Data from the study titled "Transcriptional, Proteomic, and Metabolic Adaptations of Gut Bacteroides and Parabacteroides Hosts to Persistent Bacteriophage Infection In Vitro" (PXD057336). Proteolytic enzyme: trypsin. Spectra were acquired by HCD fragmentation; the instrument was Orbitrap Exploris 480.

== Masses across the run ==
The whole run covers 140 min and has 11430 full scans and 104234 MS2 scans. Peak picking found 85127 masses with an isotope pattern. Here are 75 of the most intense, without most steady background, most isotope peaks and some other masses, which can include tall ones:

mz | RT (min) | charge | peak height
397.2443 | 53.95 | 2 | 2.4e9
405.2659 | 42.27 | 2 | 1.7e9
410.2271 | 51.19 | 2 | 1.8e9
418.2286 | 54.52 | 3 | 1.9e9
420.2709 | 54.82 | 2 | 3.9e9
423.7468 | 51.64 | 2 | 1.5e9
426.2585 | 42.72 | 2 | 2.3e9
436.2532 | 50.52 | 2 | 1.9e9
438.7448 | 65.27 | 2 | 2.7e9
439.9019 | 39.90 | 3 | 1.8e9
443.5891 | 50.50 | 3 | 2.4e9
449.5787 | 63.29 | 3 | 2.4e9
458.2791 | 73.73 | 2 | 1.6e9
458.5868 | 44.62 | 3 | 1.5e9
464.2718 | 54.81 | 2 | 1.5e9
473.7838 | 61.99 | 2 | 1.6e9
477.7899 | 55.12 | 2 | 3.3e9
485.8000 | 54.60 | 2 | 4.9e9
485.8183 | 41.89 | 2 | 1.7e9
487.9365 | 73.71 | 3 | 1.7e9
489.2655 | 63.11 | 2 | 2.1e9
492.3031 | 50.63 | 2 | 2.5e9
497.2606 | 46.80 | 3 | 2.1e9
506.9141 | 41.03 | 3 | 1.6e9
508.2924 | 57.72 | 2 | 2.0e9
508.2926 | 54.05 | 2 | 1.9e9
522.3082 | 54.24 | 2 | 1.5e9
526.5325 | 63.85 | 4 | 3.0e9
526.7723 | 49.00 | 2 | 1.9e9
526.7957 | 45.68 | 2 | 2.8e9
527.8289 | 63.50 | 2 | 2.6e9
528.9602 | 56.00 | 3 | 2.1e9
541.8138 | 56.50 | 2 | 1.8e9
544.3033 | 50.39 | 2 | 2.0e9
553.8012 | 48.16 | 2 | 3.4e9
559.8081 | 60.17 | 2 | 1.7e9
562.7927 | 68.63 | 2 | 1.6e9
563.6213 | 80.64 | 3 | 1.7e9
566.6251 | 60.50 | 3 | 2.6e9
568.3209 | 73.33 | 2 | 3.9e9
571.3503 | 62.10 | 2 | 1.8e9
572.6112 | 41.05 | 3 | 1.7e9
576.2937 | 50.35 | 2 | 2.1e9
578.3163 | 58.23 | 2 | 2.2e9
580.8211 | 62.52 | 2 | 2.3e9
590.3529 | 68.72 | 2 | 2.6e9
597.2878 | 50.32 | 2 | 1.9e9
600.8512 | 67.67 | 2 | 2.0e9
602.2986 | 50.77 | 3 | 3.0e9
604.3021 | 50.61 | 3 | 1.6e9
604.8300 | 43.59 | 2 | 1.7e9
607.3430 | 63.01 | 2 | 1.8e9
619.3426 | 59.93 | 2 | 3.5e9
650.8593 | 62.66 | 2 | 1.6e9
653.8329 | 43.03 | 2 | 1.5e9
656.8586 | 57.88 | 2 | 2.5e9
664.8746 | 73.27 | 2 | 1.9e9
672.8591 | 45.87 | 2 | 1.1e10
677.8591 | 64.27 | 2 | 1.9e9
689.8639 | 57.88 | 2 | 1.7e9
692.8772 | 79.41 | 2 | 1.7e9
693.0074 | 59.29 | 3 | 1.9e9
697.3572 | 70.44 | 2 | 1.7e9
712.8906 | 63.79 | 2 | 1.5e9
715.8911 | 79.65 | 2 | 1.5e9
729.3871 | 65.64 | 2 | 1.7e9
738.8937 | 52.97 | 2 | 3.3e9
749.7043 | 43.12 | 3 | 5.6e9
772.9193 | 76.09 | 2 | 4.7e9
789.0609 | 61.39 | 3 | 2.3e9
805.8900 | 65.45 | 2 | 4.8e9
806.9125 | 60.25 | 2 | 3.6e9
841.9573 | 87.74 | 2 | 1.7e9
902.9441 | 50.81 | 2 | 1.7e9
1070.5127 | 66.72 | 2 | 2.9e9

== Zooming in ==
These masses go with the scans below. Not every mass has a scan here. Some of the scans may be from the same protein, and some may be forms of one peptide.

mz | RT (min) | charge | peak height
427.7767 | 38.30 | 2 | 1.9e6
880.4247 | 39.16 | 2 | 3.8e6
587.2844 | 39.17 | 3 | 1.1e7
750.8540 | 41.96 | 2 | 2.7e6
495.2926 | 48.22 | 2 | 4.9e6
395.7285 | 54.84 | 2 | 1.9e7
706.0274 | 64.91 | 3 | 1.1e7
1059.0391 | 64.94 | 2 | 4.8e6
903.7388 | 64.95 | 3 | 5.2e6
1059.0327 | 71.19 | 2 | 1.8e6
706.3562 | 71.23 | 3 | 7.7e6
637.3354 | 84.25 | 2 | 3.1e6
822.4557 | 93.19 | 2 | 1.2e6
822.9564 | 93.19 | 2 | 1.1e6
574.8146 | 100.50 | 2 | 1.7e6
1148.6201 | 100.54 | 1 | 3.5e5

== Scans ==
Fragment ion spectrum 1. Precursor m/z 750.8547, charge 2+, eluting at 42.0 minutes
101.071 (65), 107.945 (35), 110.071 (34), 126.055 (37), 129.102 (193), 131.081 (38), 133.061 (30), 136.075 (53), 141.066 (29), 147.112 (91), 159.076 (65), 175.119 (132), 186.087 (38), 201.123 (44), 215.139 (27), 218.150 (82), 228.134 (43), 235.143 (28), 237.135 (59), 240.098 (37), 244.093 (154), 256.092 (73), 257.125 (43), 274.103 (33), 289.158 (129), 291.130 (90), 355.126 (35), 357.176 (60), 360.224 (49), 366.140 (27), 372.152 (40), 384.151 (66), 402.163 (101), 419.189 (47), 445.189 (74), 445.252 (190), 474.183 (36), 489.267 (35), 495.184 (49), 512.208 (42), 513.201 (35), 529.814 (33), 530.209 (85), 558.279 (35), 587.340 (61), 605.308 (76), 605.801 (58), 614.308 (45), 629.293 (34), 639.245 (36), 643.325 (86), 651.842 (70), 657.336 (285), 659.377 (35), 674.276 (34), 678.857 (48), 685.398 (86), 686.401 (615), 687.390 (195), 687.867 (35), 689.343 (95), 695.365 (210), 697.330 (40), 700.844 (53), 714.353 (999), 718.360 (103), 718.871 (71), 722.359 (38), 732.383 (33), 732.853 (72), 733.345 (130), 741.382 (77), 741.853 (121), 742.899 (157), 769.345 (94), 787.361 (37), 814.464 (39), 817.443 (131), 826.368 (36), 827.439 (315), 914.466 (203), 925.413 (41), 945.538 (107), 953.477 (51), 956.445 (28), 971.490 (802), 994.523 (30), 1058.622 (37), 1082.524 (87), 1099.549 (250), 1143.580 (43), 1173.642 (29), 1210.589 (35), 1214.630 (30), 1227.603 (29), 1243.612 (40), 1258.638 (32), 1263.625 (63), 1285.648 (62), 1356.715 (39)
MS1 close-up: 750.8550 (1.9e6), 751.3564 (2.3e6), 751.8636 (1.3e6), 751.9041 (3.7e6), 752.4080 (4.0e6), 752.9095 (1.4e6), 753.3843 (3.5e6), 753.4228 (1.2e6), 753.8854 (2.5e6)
Possible identities:
1. GTDQQGSLGPDGVNR (confidence 0.99)
Source protein: Shikimate dehydrogenase (DW712_13010, A0A414L903, Bacteroides intestinalis)
Explained peaks:
| m/z | ion |
|---|---|
| 714.353 | y7 |
| 971.490 | y10 |
| 827.439 | y8 |
| 657.336 | y6 |
| 1099.549 | y11 |
| 914.466 | y9 |
| 445.252 | y4 |
| 244.093 | internal-DQ |
| 175.119 | y1 |
| 289.158 | y2 |
| 741.853 | prec-H2O^2+ |
| 402.163 | b4 |
| 769.345 | b8-H2O |
| 1082.524 | y11-NH3 |
| 605.308 | y12-H2O^2+ |
| 256.092 | b3-H2O |
| 384.151 | b4-H2O |
| 159.076 | b2 |
| 101.071 | imm. Q |
| 605.801 | y12-NH3^2+ |
| 953.477 | y10-H2O |
| 614.308 | y12^2+ |
| 201.123 | internal-SL |
| 257.125 | internal-QQ |
| 512.208 | b5-H2O |
| 697.330 | y7-NH3 |
| 372.152 | internal-DQQ |
| 131.081 | a2 |
| 186.087 | internal-QG |
| 787.361 | b8 |
| 826.368 | b9-H2O |
| 513.201 | b5-NH3 |
| 1210.589 | y12-NH3 |
| 674.276 | b7 |
| 274.103 | b3 |
| 1227.603 | y12 |
| 141.066 | b2-H2O |

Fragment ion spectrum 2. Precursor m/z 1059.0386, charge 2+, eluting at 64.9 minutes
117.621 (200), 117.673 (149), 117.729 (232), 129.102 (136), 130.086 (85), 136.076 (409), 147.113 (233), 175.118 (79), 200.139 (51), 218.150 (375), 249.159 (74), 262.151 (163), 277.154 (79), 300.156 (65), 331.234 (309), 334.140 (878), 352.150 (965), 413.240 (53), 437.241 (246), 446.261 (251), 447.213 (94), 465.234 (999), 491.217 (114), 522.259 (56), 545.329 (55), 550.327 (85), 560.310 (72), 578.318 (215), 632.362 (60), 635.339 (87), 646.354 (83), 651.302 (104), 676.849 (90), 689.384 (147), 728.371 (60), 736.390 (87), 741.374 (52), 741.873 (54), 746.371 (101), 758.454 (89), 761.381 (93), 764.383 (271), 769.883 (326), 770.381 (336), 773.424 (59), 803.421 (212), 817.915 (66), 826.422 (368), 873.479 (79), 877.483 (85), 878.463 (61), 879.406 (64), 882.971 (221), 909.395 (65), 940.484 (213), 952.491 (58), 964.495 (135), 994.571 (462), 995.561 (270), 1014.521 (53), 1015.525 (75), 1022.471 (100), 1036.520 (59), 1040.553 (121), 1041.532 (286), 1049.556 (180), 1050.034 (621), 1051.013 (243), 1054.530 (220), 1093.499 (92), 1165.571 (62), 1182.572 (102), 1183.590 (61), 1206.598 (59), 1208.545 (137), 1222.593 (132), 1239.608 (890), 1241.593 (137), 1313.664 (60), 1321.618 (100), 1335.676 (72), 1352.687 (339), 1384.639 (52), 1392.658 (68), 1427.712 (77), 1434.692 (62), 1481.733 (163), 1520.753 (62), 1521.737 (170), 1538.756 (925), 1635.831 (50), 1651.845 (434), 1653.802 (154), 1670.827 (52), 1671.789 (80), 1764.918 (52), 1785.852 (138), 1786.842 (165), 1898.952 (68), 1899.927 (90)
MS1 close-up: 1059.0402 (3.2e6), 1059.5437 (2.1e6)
Possible identities:
1. STYIIGEIGQNHNGSVDIAK with an M+1 precursor (confidence 0.99)
Source protein: Shikimate dehydrogenase (DW712_13010, A0A414L903, Bacteroides intestinalis)
Explained peaks:
| m/z | ion |
|---|---|
| 465.234 | b4 |
| 352.150 | b3 |
| 1538.756 | y15 |
| 1239.608 | y12 |
| 334.140 | b3-H2O |
| 1050.034 | prec-NH3^2+ |
| 1651.845 | y16 |
| 136.076 | imm. Y |
| 218.150 | y2 |
| 826.422 | y16^2+ |
| 1352.687 | y13 |
| 770.381 | y15^2+ M+1 |
| 769.883 | y15^2+ |
| 331.234 | y3 |
| 764.383 | b7 |
| 446.261 | y4 |
| 437.241 | a4 |
| 147.113 | y1 |
| 882.971 | y17^2+ |
| 1054.530 | y10 |
| 578.318 | b5 |
| 940.484 | y9 |
| 803.421 | y8 |
| 1521.737 | y15-NH3 |
| 1786.842 | b17 M+1 |
| 1481.733 | y14 |
| 1653.802 | b16-NH3 |
| 689.384 | y7 |
| 1785.852 | b17 |
| 129.102 | y1-H2O |
| 964.495 | y18^2+ |
| 1222.593 | y12-NH3 |
| 746.371 | b7-H2O |
| 676.849 | y13^2+ |
| 635.339 | b6 |
| 736.390 | a7 |
| 130.086 | y1-NH3 |
| 550.327 | a5 |
| 277.154 | internal-YI |
| 249.159 | internal-YI-CO |
| 1335.676 | y13-NH3 |
| 560.310 | b5-H2O |
| 817.915 | y16-NH3^2+ |
| 300.156 | internal-IGE |
| 1520.753 | y15-H2O |
| 1165.571 | y11-NH3 |
| 632.362 | y6 |
| 1036.520 | y10-H2O |
| 545.329 | y5 |
| 741.873 | y14^2+ M+1 |
| 413.240 | internal-IIGE |
| 1670.827 | b16 |
| 1764.918 | y17 |
| 741.374 | y14^2+ |
| 200.139 | y2-H2O |

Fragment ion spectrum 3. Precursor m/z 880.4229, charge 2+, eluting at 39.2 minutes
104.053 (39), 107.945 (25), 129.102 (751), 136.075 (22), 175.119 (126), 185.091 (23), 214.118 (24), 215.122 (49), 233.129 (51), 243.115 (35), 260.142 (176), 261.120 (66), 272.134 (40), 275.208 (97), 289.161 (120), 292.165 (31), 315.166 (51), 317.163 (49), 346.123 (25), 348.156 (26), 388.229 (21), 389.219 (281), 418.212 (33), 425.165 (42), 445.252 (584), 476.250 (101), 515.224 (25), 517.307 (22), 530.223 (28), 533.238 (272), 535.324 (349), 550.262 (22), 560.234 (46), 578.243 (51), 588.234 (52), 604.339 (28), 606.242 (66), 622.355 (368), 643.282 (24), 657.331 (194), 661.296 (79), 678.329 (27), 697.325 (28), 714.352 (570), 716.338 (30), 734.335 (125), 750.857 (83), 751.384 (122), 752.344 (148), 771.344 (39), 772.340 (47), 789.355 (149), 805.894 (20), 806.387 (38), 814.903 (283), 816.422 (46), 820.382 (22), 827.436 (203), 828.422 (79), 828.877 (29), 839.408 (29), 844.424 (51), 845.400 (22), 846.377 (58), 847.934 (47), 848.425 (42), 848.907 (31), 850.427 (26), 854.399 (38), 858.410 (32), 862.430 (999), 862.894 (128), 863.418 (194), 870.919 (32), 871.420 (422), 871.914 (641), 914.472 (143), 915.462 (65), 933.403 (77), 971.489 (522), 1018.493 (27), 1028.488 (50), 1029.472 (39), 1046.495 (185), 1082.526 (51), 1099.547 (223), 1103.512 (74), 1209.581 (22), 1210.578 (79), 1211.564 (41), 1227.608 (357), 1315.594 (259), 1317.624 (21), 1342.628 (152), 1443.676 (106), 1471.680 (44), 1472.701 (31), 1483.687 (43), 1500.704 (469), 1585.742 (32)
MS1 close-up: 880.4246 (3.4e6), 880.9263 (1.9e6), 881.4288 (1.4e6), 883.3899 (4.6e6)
Against scan 1, the neutral mass is about 259.14 Da heavier. The peaks in common include scan 1's y4, y6, y7, y8, y9, y10, y11 and y12. Shifted by that mass: scan 1's b2 to 418.212 (b4 here), b3 to 533.238 (b5 here), b4 to 661.296 (b6 here), b7 to 933.403 (b9 here), b8 to 1046.495 (b10 here).
Possible identities:
1. MKGTDQQGSLGPDGVNR (confidence 0.99)
Source protein: Shikimate dehydrogenase (DW712_13010, A0A414L903, Bacteroides intestinalis)
Explained peaks:
| m/z | ion |
|---|---|
| 871.914 | prec-NH3^2+ |
| 445.252 | y4 |
| 714.352 | y7 |
| 971.489 | y10 |
| 1500.704 | y15 |
| 871.420 | prec-H2O^2+ |
| 1227.608 | y12 |
| 814.903 | y16^2+ |
| 533.238 | b5 |
| 1315.594 | b13 |
| 1099.547 | y11 |
| 827.436 | y8 |
| 657.331 | y6 |
| 1046.495 | b10 |
| 260.142 | b2 |
| 1342.628 | y13 |
| 789.355 | b7 |
| 914.472 | y9 |
| 175.119 | y1 |
| 289.161 | y2 |
| 1443.676 | y14 |
| 750.857 | y15^2+ |
| 661.296 | b6 |
| 1210.578 | y12-NH3 |
| 933.403 | b9 |
| 1103.512 | b11 |
| 846.377 | b8 |
| 1082.526 | y11-NH3 |
| 315.166 | internal-GSLG |
| 1028.488 | b10-H2O |
| 317.163 | b3 |
| 1471.680 | b15 |
| 1483.687 | y15-NH3 |
| 272.134 | y2-NH3 |
| 1029.472 | b10-NH3 |
| 771.344 | b7-H2O |
| 104.053 | imm. M |
| 806.387 | y16-NH3^2+ |
| 243.115 | b2-NH3 |
| 418.212 | b4 |
| 697.325 | y7-NH3 |
| 1018.493 | a10 |
| 515.224 | b5-H2O |
| 643.282 | b6-H2O |
| 214.118 | internal-VN |
| 388.229 | y3 |
| 805.894 | y16-H2O^2+ |

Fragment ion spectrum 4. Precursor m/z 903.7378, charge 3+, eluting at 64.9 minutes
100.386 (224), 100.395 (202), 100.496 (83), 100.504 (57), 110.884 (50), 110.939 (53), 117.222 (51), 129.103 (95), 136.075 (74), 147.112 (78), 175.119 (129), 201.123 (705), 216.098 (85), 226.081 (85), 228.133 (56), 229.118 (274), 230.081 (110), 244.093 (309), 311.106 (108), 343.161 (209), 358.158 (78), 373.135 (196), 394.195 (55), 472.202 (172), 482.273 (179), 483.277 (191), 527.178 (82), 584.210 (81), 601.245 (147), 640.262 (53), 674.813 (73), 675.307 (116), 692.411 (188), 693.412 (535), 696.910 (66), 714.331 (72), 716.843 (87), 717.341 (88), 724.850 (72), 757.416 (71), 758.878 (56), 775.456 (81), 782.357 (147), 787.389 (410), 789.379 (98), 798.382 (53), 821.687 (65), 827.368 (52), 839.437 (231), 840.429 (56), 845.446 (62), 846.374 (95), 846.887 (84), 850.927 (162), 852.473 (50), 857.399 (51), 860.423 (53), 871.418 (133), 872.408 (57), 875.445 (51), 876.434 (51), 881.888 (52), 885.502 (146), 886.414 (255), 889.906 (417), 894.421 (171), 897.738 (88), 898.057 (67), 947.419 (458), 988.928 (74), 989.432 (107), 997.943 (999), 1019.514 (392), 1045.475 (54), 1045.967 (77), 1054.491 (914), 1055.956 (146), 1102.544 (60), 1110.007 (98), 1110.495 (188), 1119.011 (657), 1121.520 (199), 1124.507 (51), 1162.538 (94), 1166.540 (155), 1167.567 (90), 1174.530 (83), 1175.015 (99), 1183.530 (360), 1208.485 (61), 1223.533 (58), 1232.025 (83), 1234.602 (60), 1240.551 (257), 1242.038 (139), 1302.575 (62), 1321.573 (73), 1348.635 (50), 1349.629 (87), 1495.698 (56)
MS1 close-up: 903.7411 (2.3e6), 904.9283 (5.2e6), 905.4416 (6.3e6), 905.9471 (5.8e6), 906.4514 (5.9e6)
Possible identities:
1. DLNEELTDSQMNRPYDSPHSFGR with an M+1 precursor (confidence 0.99)
Source protein: Shikimate dehydrogenase (DW712_13010, A0A414L903, Bacteroides intestinalis)
Explained peaks:
| m/z | ion |
|---|---|
| 997.943 | y17^2+ |
| 1054.491 | y18^2+ |
| 201.123 | a2 |
| 1119.011 | y19^2+ |
| 947.419 | y16^2+ |
| 889.906 | y15^2+ |
| 787.389 | y7 |
| 1183.530 | y20^2+ |
| 244.093 | internal-NE |
| 229.118 | b2 |
| 1240.551 | y21^2+ |
| 343.161 | b3 |
| 373.135 | internal-NEE |
| 1110.495 | y19-NH3^2+ |
| 472.202 | b4 |
| 601.245 | b5 |
| 782.357 | y13^2+ |
| 175.119 | y1 |
| 989.432 | y17-NH3^2+ |
| 1175.015 | y20-NH3^2+ |
| 1110.007 | y19-H2O^2+ |
| 1162.538 | y10 |
| 897.738 | prec-NH3^3+ |
| 717.341 | y12^2+ M+1 |
| 716.843 | y12^2+ |
| 226.081 | internal-NE-H2O |
| 216.098 | internal-SQ |
| 1232.025 | y21-NH3^2+ |
| 1174.530 | y20-H2O^2+ |
| 584.210 | b5-NH3 |
| 1045.967 | y18-NH3^2+ |
| 988.928 | y17-H2O^2+ |
| 136.075 | imm. Y |
| 714.331 | b6 |
| 228.133 | internal-LN |
| 394.195 | y7^2+ |
| 1045.475 | y18-H2O^2+ |
| 827.368 | y21^3+ |

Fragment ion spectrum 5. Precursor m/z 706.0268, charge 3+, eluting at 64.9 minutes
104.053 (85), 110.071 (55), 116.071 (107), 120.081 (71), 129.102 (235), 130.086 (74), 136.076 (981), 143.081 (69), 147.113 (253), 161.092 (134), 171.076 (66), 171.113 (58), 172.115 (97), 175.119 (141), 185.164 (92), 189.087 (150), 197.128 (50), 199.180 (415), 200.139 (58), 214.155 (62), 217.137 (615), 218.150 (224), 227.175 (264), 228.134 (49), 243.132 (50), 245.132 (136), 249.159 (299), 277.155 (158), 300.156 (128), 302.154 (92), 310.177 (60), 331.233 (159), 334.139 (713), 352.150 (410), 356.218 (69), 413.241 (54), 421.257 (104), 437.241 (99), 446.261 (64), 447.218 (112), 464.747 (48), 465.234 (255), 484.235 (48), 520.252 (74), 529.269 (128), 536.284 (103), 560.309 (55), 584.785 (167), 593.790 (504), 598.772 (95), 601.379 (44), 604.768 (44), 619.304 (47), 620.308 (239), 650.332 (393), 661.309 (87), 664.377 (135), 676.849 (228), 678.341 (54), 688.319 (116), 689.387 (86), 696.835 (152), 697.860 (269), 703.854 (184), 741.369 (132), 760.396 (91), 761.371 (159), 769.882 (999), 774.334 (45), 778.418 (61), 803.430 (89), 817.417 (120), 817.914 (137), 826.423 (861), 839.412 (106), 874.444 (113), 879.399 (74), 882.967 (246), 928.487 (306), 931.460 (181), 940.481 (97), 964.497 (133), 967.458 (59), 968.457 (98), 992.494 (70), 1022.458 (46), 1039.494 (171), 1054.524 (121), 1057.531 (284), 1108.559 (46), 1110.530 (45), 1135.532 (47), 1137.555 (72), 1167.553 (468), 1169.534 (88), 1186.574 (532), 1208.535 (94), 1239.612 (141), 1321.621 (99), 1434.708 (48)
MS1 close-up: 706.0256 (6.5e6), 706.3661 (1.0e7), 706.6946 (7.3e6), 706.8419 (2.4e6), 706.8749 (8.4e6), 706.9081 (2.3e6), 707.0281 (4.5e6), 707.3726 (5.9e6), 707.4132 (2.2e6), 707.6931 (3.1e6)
Possible identities:
1. STYIIGEIGQNHNGSVDIAK (confidence 0.99)
Source protein: Shikimate dehydrogenase (DW712_13010, A0A414L903, Bacteroides intestinalis)
Explained peaks:
| m/z | ion |
|---|---|
| 769.882 | y15^2+ |
| 136.076 | imm. Y |
| 826.423 | y16^2+ |
| 334.139 | b3-H2O |
| 352.150 | b3 |
| 249.159 | internal-YI-CO |
| 465.234 | b4 |
| 147.113 | y1 |
| 882.967 | y17^2+ |
| 620.308 | y12^2+ |
| 129.102 | y1-H2O |
| 676.849 | y13^2+ |
| 218.150 | y2 |
| 761.371 | y15-NH3^2+ |
| 331.233 | y3 |
| 277.155 | internal-YI |
| 189.087 | b2 |
| 1239.612 | y12 |
| 817.914 | y16-NH3^2+ |
| 161.092 | a2 |
| 964.497 | y18^2+ |
| 741.369 | y14^2+ |
| 300.156 | internal-IGE |
| 1054.524 | y10 |
| 817.417 | y16-H2O^2+ |
| 874.444 | y17-NH3^2+ |
| 437.241 | a4 |
| 940.481 | y9 |
| 803.430 | y8 |
| 689.387 | y7 |
| 130.086 | y1-NH3 |
| 171.076 | b2-H2O |
| 446.261 | y4 |
| 171.113 | internal-IG |
| 200.139 | y2-H2O |
| 110.071 | imm. H |
| 560.309 | b5-H2O |
| 413.241 | internal-IIGE |
| 243.132 | internal-EI |
Probably mixed in: LLEETYKDFVR (2+, m/z 706.87): y1 175.119, b2 227.175, b3 356.218, y3 421.257, y4 536.284, y5 664.377, y7 928.487, b8 992.494, y8 1057.531, y9 1186.574

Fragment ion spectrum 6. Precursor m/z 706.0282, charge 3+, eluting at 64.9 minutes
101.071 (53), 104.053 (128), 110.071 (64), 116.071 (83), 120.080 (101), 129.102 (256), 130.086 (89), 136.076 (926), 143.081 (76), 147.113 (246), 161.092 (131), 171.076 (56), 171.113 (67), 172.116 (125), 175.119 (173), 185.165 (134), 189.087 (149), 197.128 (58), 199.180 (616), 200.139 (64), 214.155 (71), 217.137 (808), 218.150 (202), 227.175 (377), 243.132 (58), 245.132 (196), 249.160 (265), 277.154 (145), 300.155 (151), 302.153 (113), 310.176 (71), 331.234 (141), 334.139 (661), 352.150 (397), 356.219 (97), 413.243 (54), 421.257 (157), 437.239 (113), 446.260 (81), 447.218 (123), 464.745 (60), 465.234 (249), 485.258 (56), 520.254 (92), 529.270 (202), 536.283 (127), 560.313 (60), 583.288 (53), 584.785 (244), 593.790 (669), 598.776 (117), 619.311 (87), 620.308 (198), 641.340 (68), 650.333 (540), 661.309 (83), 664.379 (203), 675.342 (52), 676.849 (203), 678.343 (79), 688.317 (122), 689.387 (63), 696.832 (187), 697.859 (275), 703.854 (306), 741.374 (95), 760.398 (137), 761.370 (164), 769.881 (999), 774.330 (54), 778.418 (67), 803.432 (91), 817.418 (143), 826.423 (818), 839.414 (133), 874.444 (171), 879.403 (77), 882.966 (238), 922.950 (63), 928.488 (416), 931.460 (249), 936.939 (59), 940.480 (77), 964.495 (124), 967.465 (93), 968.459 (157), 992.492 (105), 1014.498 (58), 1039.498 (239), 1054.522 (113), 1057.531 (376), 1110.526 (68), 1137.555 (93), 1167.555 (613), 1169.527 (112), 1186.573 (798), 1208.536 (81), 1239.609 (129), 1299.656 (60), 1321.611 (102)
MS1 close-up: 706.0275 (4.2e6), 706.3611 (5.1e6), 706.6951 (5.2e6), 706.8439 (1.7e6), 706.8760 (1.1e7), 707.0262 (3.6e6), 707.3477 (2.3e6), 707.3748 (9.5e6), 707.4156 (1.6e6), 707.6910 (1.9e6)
The same precursor as scan 5 and at about the same time. The peaks in common include that scan's y12, y12^2+, y13^2+, y14^2+, y15^2+, y16^2+, y17^2+ and y18^2+.
Possible identities:
1. STYIIGEIGQNHNGSVDIAK (confidence 0.99)
Source protein: Shikimate dehydrogenase (DW712_13010, A0A414L903, Bacteroides intestinalis)
Explained peaks:
| m/z | ion |
|---|---|
| 769.881 | y15^2+ |
| 136.076 | imm. Y |
| 826.423 | y16^2+ |
| 334.139 | b3-H2O |
| 352.150 | b3 |
| 129.102 | y1-H2O |
| 465.234 | b4 |
| 147.113 | y1 |
| 882.966 | y17^2+ |
| 676.849 | y13^2+ |
| 218.150 | y2 |
| 620.308 | y12^2+ |
| 874.444 | y17-NH3^2+ |
| 761.370 | y15-NH3^2+ |
| 300.155 | internal-IGE |
| 189.087 | b2 |
| 817.418 | y16-H2O^2+ |
| 331.234 | y3 |
| 161.092 | a2 |
| 1239.609 | y12 |
| 964.495 | y18^2+ |
| 437.239 | a4 |
| 1054.522 | y10 |
| 741.374 | y14^2+ |
| 803.432 | y8 |
| 130.086 | y1-NH3 |
| 446.260 | y4 |
| 940.480 | y9 |
| 110.071 | imm. H |
| 200.139 | y2-H2O |
| 689.387 | y7 |
| 560.313 | b5-H2O |
| 171.076 | b2-H2O |
| 101.071 | imm. Q |
| 583.288 | y11-NH3^2+ |
Probably mixed in: LLEETYKDFVR (2+, m/z 706.87): y1 175.119, b2 227.175, b3 356.219, y3 421.257, b4 485.258, y4 536.283, y5 664.379, y7 928.488, b8 992.492, y8 1057.531, y9 1186.573, y10 1299.656

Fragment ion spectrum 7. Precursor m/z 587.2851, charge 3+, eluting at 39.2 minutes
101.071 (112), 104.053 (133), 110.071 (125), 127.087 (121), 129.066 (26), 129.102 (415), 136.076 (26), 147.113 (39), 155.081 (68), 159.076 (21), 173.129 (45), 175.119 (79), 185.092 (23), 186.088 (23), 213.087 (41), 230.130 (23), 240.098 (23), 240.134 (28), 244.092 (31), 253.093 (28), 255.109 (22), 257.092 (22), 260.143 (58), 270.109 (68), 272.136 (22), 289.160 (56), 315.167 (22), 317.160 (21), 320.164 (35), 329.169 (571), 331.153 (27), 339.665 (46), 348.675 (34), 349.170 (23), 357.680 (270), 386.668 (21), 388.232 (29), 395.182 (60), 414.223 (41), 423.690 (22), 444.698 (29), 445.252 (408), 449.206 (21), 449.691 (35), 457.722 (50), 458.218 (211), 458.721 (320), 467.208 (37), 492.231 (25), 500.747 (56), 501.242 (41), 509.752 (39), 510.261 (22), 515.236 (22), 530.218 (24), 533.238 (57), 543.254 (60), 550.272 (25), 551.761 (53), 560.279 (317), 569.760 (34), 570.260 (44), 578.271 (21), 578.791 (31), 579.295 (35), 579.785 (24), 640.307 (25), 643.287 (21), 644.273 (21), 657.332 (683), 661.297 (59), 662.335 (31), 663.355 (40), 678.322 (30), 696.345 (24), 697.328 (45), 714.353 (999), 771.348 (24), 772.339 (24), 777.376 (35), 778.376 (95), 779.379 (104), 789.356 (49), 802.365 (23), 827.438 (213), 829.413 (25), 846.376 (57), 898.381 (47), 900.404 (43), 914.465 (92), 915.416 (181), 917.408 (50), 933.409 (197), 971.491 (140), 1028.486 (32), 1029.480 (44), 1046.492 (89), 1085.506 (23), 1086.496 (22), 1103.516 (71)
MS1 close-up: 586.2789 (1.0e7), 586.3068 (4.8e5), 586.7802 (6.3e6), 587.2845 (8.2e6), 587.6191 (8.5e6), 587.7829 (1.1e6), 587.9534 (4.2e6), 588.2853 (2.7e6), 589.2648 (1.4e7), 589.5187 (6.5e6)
Same neutral mass as scan 3, at another charge and at about the same time. Shared peaks include scan 3's y2, y3, y4, y6, y7, y8, y9 and y10.
Possible identities:
1. MKGTDQQGSLGPDGVNR (confidence 0.95)
Source protein: Shikimate dehydrogenase (DW712_13010, A0A414L903, Bacteroides intestinalis)
Explained peaks:
| m/z | ion |
|---|---|
| 714.353 | y7 |
| 657.332 | y6 |
| 329.169 | y6^2+ |
| 445.252 | y4 |
| 560.279 | y5 |
| 357.680 | y7^2+ |
| 827.438 | y8 |
| 933.409 | b9 |
| 971.491 | y10 |
| 104.053 | imm. M |
| 127.087 | internal-GP-CO |
| 101.071 | imm. Q |
| 914.465 | y9 |
| 1046.492 | b10 |
| 175.119 | y1 |
| 1103.516 | b11 |
| 270.109 | internal-GPD |
| 155.081 | internal-GP |
| 395.182 | b7^2+ |
| 543.254 | y5-NH3 |
| 661.297 | b6 |
| 260.143 | b2 |
| 533.238 | b5 |
| 846.376 | b8 |
| 289.160 | y2 |
| 789.356 | b7 |
| 697.328 | y7-NH3 |
| 213.087 | internal-PD |
| 414.223 | y8^2+ |
| 467.208 | b9^2+ |
| 320.164 | y6-H2O^2+ |
| 348.675 | y7-H2O^2+ |
| 1028.486 | b10-H2O |
| 244.092 | internal-DQ |
| 388.232 | y3 |
| 331.153 | b6^2+ |
| 640.307 | y6-NH3 |
| 771.348 | b7-H2O |
| 696.345 | y7-H2O |
| 186.088 | internal-QG |
| 349.170 | y7-NH3^2+ |
| 1085.506 | b11-H2O |
| 185.092 | internal-PD-CO |
| 315.167 | internal-GSLG |
| 423.690 | b8^2+ |
| 272.136 | y2-NH3 |
| 1086.496 | b11-NH3 |
| 386.668 | b7-NH3^2+ |
| 644.273 | b6-NH3 |
| 159.076 | internal-GT |
| 643.287 | b6-H2O |
| 317.160 | b3 |

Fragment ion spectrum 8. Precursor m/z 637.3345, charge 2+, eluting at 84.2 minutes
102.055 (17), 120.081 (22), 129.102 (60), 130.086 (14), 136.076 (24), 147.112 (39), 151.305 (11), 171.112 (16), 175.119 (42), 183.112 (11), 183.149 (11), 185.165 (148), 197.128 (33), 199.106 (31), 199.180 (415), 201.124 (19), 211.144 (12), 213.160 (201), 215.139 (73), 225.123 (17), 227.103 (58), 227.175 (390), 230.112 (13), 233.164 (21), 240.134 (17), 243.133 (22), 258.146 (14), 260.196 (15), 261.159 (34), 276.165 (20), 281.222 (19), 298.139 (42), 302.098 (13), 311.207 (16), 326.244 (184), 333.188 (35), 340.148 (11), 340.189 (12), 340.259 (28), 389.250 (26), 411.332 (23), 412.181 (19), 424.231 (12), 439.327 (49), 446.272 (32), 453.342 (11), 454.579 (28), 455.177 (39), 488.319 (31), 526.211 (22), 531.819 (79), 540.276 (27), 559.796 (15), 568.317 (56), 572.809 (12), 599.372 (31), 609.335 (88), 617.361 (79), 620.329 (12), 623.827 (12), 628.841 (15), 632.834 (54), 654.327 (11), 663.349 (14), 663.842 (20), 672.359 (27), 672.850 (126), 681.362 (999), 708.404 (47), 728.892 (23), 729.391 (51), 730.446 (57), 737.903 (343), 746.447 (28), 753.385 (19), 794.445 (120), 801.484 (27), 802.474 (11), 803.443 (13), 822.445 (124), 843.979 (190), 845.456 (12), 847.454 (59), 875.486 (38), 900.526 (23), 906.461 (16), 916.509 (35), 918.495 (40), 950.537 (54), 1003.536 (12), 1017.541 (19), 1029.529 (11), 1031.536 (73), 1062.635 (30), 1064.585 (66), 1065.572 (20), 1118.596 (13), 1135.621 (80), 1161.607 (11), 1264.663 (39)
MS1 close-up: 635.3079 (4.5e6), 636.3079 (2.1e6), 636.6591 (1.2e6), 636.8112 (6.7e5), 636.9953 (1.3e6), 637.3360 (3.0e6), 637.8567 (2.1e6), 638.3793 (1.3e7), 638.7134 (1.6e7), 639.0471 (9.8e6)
Possible identities:
1. ELDDALEVITR (confidence 0.90)
Source protein: Shikimate dehydrogenase (DW712_13010, A0A414L903, Bacteroides intestinalis)
Explained peaks:
| m/z | ion |
|---|---|
| 617.361 | y5 |
| 215.139 | a2 |
| 1031.536 | y9 |
| 730.446 | y6 |
| 175.119 | y1 |
| 455.177 | b4-H2O |
| 916.509 | y8 |
| 488.319 | y4 |
| 801.484 | y7 |
| 389.250 | y3 |
| 243.133 | b2 |
| 526.211 | b5-H2O |
| 276.165 | y2 |
| 225.123 | b2-H2O |
| 102.055 | a1 |
| 572.809 | y10^2+ |
| 340.148 | b3-H2O |
Probably mixed in: LGTQEFPEILK (2+, m/z 637.86): y1 147.112, b2 171.112, y2 260.196, y5 599.372, y6 746.447, y7 875.486, y10 1161.607

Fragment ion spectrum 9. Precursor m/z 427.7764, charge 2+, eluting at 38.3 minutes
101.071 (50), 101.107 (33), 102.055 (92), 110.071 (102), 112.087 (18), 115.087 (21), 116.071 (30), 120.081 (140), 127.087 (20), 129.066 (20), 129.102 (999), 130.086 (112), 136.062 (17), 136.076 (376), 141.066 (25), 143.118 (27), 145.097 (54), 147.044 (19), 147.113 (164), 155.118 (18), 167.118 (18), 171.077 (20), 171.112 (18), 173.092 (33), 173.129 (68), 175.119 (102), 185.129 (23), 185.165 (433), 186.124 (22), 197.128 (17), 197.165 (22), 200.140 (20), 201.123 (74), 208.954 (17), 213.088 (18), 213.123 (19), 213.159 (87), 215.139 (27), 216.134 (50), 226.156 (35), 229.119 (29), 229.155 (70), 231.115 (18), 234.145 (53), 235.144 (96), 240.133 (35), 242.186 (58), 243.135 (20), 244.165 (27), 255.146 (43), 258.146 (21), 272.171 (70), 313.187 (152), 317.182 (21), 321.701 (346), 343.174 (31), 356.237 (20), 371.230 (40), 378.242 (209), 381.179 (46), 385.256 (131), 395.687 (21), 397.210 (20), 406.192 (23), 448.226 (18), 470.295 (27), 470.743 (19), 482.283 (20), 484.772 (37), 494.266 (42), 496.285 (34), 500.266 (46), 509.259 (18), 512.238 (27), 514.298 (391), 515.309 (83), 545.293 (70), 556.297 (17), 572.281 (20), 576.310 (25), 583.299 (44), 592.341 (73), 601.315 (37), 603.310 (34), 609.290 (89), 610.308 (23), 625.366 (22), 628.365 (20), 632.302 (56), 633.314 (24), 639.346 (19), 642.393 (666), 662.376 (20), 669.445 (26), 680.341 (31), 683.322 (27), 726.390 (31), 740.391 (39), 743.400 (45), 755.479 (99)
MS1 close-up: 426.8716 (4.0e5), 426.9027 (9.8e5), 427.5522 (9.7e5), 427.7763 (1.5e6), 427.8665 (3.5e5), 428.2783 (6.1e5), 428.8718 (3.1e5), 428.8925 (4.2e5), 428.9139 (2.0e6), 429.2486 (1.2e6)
Possible identities:
1. VLKEIPR (confidence 0.99)
Source protein: Shikimate dehydrogenase (DW712_13010, A0A414L903, Bacteroides intestinalis)
Explained peaks:
| m/z | ion |
|---|---|
| 642.393 | y5 |
| 185.165 | a2 |
| 514.298 | y4 |
| 321.701 | y5^2+ |
| 378.242 | y6^2+ |
| 313.187 | y5-NH3^2+ |
| 385.256 | y3 |
| 175.119 | y1 |
| 755.479 | y6 |
| 102.055 | imm. E |
| 213.159 | b2 |
| 272.171 | y2 |
| 255.146 | y2-NH3 |
| 371.230 | internal-LKE |
| 496.285 | y4-H2O |
| 101.107 | imm. K |
| 470.295 | b4 |
| 625.366 | y5-NH3 |
| 112.087 | imm. R-NH3 |

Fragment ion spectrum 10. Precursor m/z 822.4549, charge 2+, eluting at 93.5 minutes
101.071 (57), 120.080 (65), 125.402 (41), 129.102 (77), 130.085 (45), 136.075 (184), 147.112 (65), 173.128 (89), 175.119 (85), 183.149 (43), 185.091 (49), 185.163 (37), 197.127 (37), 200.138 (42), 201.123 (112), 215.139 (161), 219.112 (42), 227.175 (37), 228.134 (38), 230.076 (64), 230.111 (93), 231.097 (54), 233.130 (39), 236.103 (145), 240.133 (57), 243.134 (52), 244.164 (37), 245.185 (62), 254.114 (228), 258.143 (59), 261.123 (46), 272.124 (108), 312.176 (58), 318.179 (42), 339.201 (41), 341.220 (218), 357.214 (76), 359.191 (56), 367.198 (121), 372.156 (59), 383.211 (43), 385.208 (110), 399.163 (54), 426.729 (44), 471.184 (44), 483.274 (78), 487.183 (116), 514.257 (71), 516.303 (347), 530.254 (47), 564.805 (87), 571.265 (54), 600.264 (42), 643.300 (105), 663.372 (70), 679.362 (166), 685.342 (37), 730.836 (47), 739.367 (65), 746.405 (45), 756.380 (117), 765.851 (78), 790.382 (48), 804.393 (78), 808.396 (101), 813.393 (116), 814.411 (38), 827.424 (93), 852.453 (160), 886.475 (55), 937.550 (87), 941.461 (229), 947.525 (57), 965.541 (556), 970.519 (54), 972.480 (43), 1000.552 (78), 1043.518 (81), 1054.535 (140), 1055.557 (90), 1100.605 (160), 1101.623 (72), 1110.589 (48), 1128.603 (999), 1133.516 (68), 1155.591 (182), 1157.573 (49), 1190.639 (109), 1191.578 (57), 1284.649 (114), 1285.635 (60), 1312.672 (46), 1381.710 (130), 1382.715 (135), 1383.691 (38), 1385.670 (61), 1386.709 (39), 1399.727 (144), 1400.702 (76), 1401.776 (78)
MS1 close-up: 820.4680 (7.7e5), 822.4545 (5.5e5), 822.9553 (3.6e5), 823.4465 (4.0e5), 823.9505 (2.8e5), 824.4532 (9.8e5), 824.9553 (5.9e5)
Possible identities:
1. EIPRNEIIYPSSII (confidence 0.99)
Source protein: Shikimate dehydrogenase (DW712_13010, A0A414L903, Bacteroides intestinalis)
Explained peaks:
| m/z | ion |
|---|---|
| 1128.603 | b9 |
| 965.541 | b8 |
| 516.303 | y5 |
| 254.114 | internal-PSS-H2O |
| 136.075 | imm. Y |
| 679.362 | y6 |
| 215.139 | a2 |
| 1100.605 | a9 |
| 852.453 | b7 |
| 1399.727 | b12 |
| 1382.715 | b12-NH3 |
| 1381.710 | b12-H2O |
| 385.208 | internal-PSSI |
| 272.124 | internal-PSS |
| 564.805 | b9^2+ |
| 937.550 | a8 |
| 483.274 | b8^2+ |
| 1401.776 | y12 |
| 739.367 | b6 |
| 245.185 | y2 |
| 947.525 | b8-H2O |
| 243.134 | b2 |
| 1110.589 | b9-H2O |
| 1312.672 | b11 |
| 426.729 | b7^2+ |
| 227.175 | y2-H2O |

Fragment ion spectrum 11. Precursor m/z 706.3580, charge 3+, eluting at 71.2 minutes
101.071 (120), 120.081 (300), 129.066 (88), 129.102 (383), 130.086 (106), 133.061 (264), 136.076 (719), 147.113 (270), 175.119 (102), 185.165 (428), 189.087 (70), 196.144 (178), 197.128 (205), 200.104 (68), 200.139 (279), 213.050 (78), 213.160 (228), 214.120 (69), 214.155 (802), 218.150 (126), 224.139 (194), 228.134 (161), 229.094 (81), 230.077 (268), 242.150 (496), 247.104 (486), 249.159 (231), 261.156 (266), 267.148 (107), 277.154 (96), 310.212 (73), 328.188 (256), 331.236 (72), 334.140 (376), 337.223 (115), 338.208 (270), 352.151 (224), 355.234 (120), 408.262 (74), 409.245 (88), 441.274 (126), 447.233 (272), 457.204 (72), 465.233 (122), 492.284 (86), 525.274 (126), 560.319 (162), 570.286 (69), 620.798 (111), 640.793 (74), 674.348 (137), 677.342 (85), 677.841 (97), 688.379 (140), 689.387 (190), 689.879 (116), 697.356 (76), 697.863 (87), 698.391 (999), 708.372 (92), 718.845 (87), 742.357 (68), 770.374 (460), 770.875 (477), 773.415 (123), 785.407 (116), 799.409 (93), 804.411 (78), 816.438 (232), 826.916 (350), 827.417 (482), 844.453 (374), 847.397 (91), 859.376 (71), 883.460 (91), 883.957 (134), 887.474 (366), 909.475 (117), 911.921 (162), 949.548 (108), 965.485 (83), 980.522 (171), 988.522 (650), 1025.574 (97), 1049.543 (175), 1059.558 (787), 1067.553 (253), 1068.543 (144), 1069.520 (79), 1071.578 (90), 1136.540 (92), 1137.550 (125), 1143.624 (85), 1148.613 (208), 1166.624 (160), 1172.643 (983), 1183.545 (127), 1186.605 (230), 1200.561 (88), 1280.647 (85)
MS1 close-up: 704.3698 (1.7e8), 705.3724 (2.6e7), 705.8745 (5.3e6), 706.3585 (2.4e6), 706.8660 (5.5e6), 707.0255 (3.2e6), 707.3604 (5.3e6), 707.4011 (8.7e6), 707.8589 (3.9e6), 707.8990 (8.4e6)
Relative to scan 6, the neutral mass is about 0.99 Da heavier. The peaks in common include that scan's b2, b3, b4, y1, y2, y3 and y7. Shifted by that mass, divided by the ion's charge: scan 6's y8 to 804.411, y12^2+ to 620.798, y13^2+ to 677.342, y15^2+ to 770.374, y16^2+ to 826.916.
Possible identities:
1. STYIIGEIGQNHN(+0.98)GSVDIAK (confidence 0.95)
Source protein: Shikimate dehydrogenase (DW712_13010, A0A414L903, Bacteroides intestinalis)
Explained peaks:
| m/z | ion |
|---|---|
| 136.076 | imm. Y |
| 827.417 | y16^2+ M+1 |
| 770.875 | y15^2+ M+1 |
| 770.374 | y15^2+ |
| 129.102 | y1-H2O |
| 334.140 | b3-H2O |
| 826.916 | y16^2+ |
| 200.139 | y2-H2O |
| 147.113 | y1 |
| 352.151 | b3 |
| 689.387 | y7 |
| 883.957 | y17^2+ M+1 |
| 218.150 | y2 |
| 465.233 | b4 |
| 101.071 | imm. Q |
| 620.798 | y12^2+ |
| 130.086 | y1-NH3 |
| 677.841 | y13^2+ M+1 |
| 883.460 | y17^2+ |
| 677.342 | y13^2+ |
| 804.411 | y8 |
| 331.236 | y3 |
| 189.087 | b2 |

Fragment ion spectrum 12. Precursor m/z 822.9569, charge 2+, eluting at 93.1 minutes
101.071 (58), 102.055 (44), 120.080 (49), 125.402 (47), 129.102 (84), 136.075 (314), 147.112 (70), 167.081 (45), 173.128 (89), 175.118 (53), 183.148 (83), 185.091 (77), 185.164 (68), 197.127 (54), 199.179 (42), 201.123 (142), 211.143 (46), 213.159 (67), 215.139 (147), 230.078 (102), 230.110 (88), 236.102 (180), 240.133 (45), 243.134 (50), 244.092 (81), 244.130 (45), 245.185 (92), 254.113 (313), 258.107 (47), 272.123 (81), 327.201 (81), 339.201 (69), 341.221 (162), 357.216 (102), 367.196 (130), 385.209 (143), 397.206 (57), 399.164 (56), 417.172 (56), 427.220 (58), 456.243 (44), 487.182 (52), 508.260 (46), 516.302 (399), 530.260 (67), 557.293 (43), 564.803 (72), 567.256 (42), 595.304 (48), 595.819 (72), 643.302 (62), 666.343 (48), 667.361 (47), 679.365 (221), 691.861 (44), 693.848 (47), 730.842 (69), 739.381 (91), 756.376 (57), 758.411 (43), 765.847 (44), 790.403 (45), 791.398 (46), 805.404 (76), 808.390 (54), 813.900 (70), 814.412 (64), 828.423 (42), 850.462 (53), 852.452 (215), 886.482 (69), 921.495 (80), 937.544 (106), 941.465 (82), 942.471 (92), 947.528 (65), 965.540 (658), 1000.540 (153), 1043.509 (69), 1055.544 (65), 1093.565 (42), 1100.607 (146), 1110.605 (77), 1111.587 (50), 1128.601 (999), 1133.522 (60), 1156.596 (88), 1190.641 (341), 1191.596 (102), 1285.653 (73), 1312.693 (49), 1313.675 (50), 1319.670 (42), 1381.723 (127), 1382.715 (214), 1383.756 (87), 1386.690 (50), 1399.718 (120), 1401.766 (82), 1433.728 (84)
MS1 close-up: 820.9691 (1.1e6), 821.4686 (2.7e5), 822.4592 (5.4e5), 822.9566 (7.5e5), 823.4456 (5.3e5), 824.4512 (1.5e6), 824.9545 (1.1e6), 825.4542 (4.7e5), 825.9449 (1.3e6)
Possible identities:
1. EIPRNEIIYPSSII with an M+1 precursor (confidence 0.99)
Source protein: Shikimate dehydrogenase (DW712_13010, A0A414L903, Bacteroides intestinalis)
Explained peaks:
| m/z | ion |
|---|---|
| 1128.601 | b9 |
| 965.540 | b8 |
| 516.302 | y5 |
| 136.075 | imm. Y |
| 254.113 | internal-PSS-H2O |
| 679.365 | y6 |
| 852.452 | b7 |
| 1382.715 | b12-H2O M+1 |
| 215.139 | a2 |
| 1100.607 | a9 |
| 385.209 | internal-PSSI |
| 201.123 | internal-SI |
| 1381.723 | b12-H2O |
| 1399.718 | b12 |
| 937.544 | a8 |
| 245.185 | y2 |
| 739.381 | b6 |
| 173.128 | internal-SI-CO |
| 1383.756 | y12-H2O |
| 183.148 | internal-IP-CO |
| 1401.766 | y12 |
| 244.092 | internal-NE |
| 272.123 | internal-PSS |
| 185.091 | internal-PS |
| 1110.605 | b9-H2O |
| 564.803 | b9^2+ |
| 947.528 | b8-H2O |
| 1111.587 | b9-NH3 |
| 243.134 | b2 |
| 1312.693 | b11 |
| 211.143 | internal-IP |
| 167.081 | internal-PS-H2O |
| 102.055 | a1 |

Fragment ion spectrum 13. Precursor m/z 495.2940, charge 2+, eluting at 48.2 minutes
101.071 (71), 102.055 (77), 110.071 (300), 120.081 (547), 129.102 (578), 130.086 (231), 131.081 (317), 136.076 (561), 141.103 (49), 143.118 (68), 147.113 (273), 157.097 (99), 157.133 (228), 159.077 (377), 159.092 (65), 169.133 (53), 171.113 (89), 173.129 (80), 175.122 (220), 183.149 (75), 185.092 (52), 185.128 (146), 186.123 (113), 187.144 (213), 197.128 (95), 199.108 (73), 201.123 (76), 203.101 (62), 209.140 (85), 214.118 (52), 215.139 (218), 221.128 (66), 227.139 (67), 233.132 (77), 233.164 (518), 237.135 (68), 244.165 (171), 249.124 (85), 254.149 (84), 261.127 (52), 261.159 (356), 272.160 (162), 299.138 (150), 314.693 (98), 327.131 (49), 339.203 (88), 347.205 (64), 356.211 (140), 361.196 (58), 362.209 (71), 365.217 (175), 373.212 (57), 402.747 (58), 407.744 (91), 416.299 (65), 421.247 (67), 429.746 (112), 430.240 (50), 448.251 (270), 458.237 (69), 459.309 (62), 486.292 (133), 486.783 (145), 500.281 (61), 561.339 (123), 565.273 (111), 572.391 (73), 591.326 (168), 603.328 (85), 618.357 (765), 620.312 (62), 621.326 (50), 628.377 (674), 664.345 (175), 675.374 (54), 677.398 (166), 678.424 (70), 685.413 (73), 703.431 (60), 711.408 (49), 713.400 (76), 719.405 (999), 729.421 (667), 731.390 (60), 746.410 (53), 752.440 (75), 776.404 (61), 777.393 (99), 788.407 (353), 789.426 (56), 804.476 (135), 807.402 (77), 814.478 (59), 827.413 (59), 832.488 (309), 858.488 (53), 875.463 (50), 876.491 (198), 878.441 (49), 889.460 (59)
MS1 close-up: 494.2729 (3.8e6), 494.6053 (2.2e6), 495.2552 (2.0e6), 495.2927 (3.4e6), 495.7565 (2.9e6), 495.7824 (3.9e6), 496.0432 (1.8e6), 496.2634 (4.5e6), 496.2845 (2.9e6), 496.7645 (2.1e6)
Possible identities:
1. LFTPDRLK (confidence 0.98)
Source protein: Shikimate dehydrogenase (DW712_13010, A0A414L903, Bacteroides intestinalis)
Explained peaks:
| m/z | ion |
|---|---|
| 628.377 | y5 |
| 729.421 | y6 |
| 129.102 | y1-H2O |
| 120.081 | imm. F |
| 233.164 | a2 |
| 261.159 | b2 |
| 147.113 | y1 |
| 130.086 | y1-NH3 |
| 876.491 | y7 |
| 365.217 | y6^2+ |
| 486.783 | prec-NH3^2+ |
| 356.211 | y6-H2O^2+ |
| 486.292 | prec-H2O^2+ |
| 429.746 | y7-H2O^2+ |
| 314.693 | y5^2+ |
| 362.209 | b3 |
| 416.299 | y3 |
| 858.488 | y7-H2O |
| 430.240 | y7-NH3^2+ |
| 711.408 | y6-H2O |

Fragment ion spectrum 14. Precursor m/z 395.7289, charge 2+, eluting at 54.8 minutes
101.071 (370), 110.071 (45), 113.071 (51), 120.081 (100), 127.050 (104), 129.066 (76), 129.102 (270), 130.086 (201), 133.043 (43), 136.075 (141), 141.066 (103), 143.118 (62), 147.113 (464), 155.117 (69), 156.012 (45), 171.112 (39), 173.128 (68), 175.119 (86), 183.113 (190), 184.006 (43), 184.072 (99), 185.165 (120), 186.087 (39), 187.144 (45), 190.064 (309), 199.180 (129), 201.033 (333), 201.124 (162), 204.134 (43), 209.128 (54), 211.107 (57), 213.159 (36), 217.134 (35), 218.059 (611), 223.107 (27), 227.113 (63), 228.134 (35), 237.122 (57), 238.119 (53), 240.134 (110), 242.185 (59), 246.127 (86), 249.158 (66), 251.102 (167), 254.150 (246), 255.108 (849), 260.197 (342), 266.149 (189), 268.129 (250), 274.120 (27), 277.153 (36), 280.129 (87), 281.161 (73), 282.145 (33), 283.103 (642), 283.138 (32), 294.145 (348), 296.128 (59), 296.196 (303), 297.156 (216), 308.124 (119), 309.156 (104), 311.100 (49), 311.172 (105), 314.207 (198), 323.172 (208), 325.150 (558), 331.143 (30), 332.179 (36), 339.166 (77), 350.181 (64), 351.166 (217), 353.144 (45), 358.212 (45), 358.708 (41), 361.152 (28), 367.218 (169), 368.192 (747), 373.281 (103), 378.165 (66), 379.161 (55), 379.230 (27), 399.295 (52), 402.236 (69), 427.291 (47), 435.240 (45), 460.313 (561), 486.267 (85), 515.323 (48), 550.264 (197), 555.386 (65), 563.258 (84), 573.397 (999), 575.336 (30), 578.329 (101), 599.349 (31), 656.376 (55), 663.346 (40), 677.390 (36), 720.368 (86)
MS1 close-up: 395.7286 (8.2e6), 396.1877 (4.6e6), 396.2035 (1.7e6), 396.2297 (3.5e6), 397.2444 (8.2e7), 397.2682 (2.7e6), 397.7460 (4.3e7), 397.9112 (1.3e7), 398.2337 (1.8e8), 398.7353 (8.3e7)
Possible identities:
1. GC(+57.02)LSLLK (confidence 0.99)
Source protein: Shikimate dehydrogenase (DW712_13010, A0A414L903, Bacteroides intestinalis)
Explained peaks:
| m/z | ion |
|---|---|
| 573.397 | y5 |
| 218.059 | b2 |
| 460.313 | y4 |
| 147.113 | y1 |
| 260.197 | y2 |
| 190.064 | a2 |
| 296.196 | internal-LSL-H2O |
| 129.102 | y1-H2O |
| 130.086 | y1-NH3 |
| 314.207 | internal-LSL |
| 367.218 | y6^2+ |
| 373.281 | y3 |
| 555.386 | y5-H2O |
| 242.185 | y2-H2O |
| 427.291 | internal-LSLL |
| 358.212 | y6-H2O^2+ |
| 133.043 | imm. C(cam) |
| 358.708 | y6-NH3^2+ |
| 331.143 | b3 |
| 361.152 | internal-C(+57.02)LS |

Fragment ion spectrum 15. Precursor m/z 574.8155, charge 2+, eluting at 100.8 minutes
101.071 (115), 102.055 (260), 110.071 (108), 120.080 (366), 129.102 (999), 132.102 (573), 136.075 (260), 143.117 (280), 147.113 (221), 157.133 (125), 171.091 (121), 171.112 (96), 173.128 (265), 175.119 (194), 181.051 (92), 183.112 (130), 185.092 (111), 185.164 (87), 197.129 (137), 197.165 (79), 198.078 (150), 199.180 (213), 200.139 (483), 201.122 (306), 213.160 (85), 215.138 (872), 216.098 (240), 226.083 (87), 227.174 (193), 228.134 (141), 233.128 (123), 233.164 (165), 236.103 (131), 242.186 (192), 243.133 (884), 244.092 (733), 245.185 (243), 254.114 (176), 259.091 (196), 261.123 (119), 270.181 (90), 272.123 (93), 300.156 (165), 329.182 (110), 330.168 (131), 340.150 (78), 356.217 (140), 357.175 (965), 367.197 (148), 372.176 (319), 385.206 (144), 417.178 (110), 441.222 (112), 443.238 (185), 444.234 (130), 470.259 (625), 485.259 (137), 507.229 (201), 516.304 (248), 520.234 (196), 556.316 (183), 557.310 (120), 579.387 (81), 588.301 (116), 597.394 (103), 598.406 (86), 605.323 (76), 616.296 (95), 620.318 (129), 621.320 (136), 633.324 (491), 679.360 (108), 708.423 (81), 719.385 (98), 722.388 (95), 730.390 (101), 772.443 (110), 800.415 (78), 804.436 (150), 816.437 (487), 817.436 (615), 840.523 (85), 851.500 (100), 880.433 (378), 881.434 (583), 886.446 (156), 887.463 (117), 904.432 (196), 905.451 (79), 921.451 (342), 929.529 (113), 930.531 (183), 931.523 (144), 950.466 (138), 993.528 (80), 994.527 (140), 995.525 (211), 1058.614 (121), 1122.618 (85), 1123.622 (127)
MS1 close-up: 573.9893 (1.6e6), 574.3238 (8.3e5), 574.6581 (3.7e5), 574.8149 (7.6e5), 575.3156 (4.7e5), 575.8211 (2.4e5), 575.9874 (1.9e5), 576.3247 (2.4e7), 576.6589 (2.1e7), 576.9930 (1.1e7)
Against scan 10, the neutral mass is about 495.28 Da lighter. Shared peaks include that scan's y2, y5 and y6. Shifted by that mass: scan 10's b6 to 244.092 (b2 here), b7 to 357.175 (b3 here), b8 to 470.259 (b4 here), b9 to 633.324 (b5 here), b12 to 904.432 (b8 here).
Possible identities:
1. NEIIYPSSII (confidence 0.99)
Source protein: Shikimate dehydrogenase (DW712_13010, A0A414L903, Bacteroides intestinalis)
Explained peaks:
| m/z | ion |
|---|---|
| 357.175 | b3 |
| 244.092 | b2 |
| 470.259 | b4 |
| 132.102 | y1 |
| 633.324 | b5 |
| 102.055 | imm. E |
| 136.075 | imm. Y |
| 516.304 | y5 |
| 245.185 | y2 |
| 216.098 | a2 |
| 904.432 | b8 |
| 227.174 | y2-H2O |
| 254.114 | internal-PSS-H2O |
| 385.206 | internal-PSSI |
| 356.217 | internal-EII |
| 329.182 | a3 |
| 679.360 | y6 |
| 616.296 | b5-NH3 |
| 272.123 | internal-PSS |
| 226.083 | b2-H2O |
| 340.150 | b3-NH3 |
| 605.323 | a5 |
Probably mixed in: IEELIKLPYLANM(+15.99)R (3+, m/z 573.66): y1 175.119, b2 243.133, b3 372.176, b4 485.259, y4 507.229, y5 620.318, y7 880.433

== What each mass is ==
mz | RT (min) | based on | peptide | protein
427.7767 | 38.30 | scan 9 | VLKEIPR | Shikimate dehydrogenase (A0A414L903)
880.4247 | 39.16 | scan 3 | MKGTDQQGSLGPDGVNR | Shikimate dehydrogenase (A0A414L903)
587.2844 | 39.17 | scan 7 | MKGTDQQGSLGPDGVNR | Shikimate dehydrogenase (A0A414L903)
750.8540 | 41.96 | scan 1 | GTDQQGSLGPDGVNR | Shikimate dehydrogenase (A0A414L903)
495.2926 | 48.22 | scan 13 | LFTPDRLK | Shikimate dehydrogenase (A0A414L903)
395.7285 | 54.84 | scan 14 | GC(+57.02)LSLLK | Shikimate dehydrogenase (A0A414L903)
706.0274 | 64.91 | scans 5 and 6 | STYIIGEIGQNHNGSVDIAK | Shikimate dehydrogenase (A0A414L903)
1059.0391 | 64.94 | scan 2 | STYIIGEIGQNHNGSVDIAK with an M+1 precursor | Shikimate dehydrogenase (A0A414L903)
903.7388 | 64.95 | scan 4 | DLNEELTDSQMNRPYDSPHSFGR with an M+1 precursor | Shikimate dehydrogenase (A0A414L903)
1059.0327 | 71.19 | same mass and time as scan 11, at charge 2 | STYIIGEIGQNHN(+0.98)GSVDIAK | Shikimate dehydrogenase (A0A414L903)
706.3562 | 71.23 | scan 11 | STYIIGEIGQNHN(+0.98)GSVDIAK | Shikimate dehydrogenase (A0A414L903)
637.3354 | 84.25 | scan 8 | ELDDALEVITR | Shikimate dehydrogenase (A0A414L903)
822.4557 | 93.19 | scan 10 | EIPRNEIIYPSSII | Shikimate dehydrogenase (A0A414L903)
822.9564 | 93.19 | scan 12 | EIPRNEIIYPSSII with an M+1 precursor | Shikimate dehydrogenase (A0A414L903)
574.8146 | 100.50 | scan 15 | NEIIYPSSII | Shikimate dehydrogenase (A0A414L903)
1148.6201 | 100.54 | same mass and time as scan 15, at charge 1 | NEIIYPSSII | Shikimate dehydrogenase (A0A414L903)

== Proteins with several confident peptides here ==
- Scans 1, 2, 3, 4, 5, 6, 7, 8, 9, 10, 11, 12, 13, 14 and 15: 10 peptides of Shikimate dehydrogenase (DW712_13010, A0A414L903, Bacteroides intestinalis). These scans cover residues 3-22, 53-75, 113-127, 160-170, 241-257 and 330-346 of its 346 residues.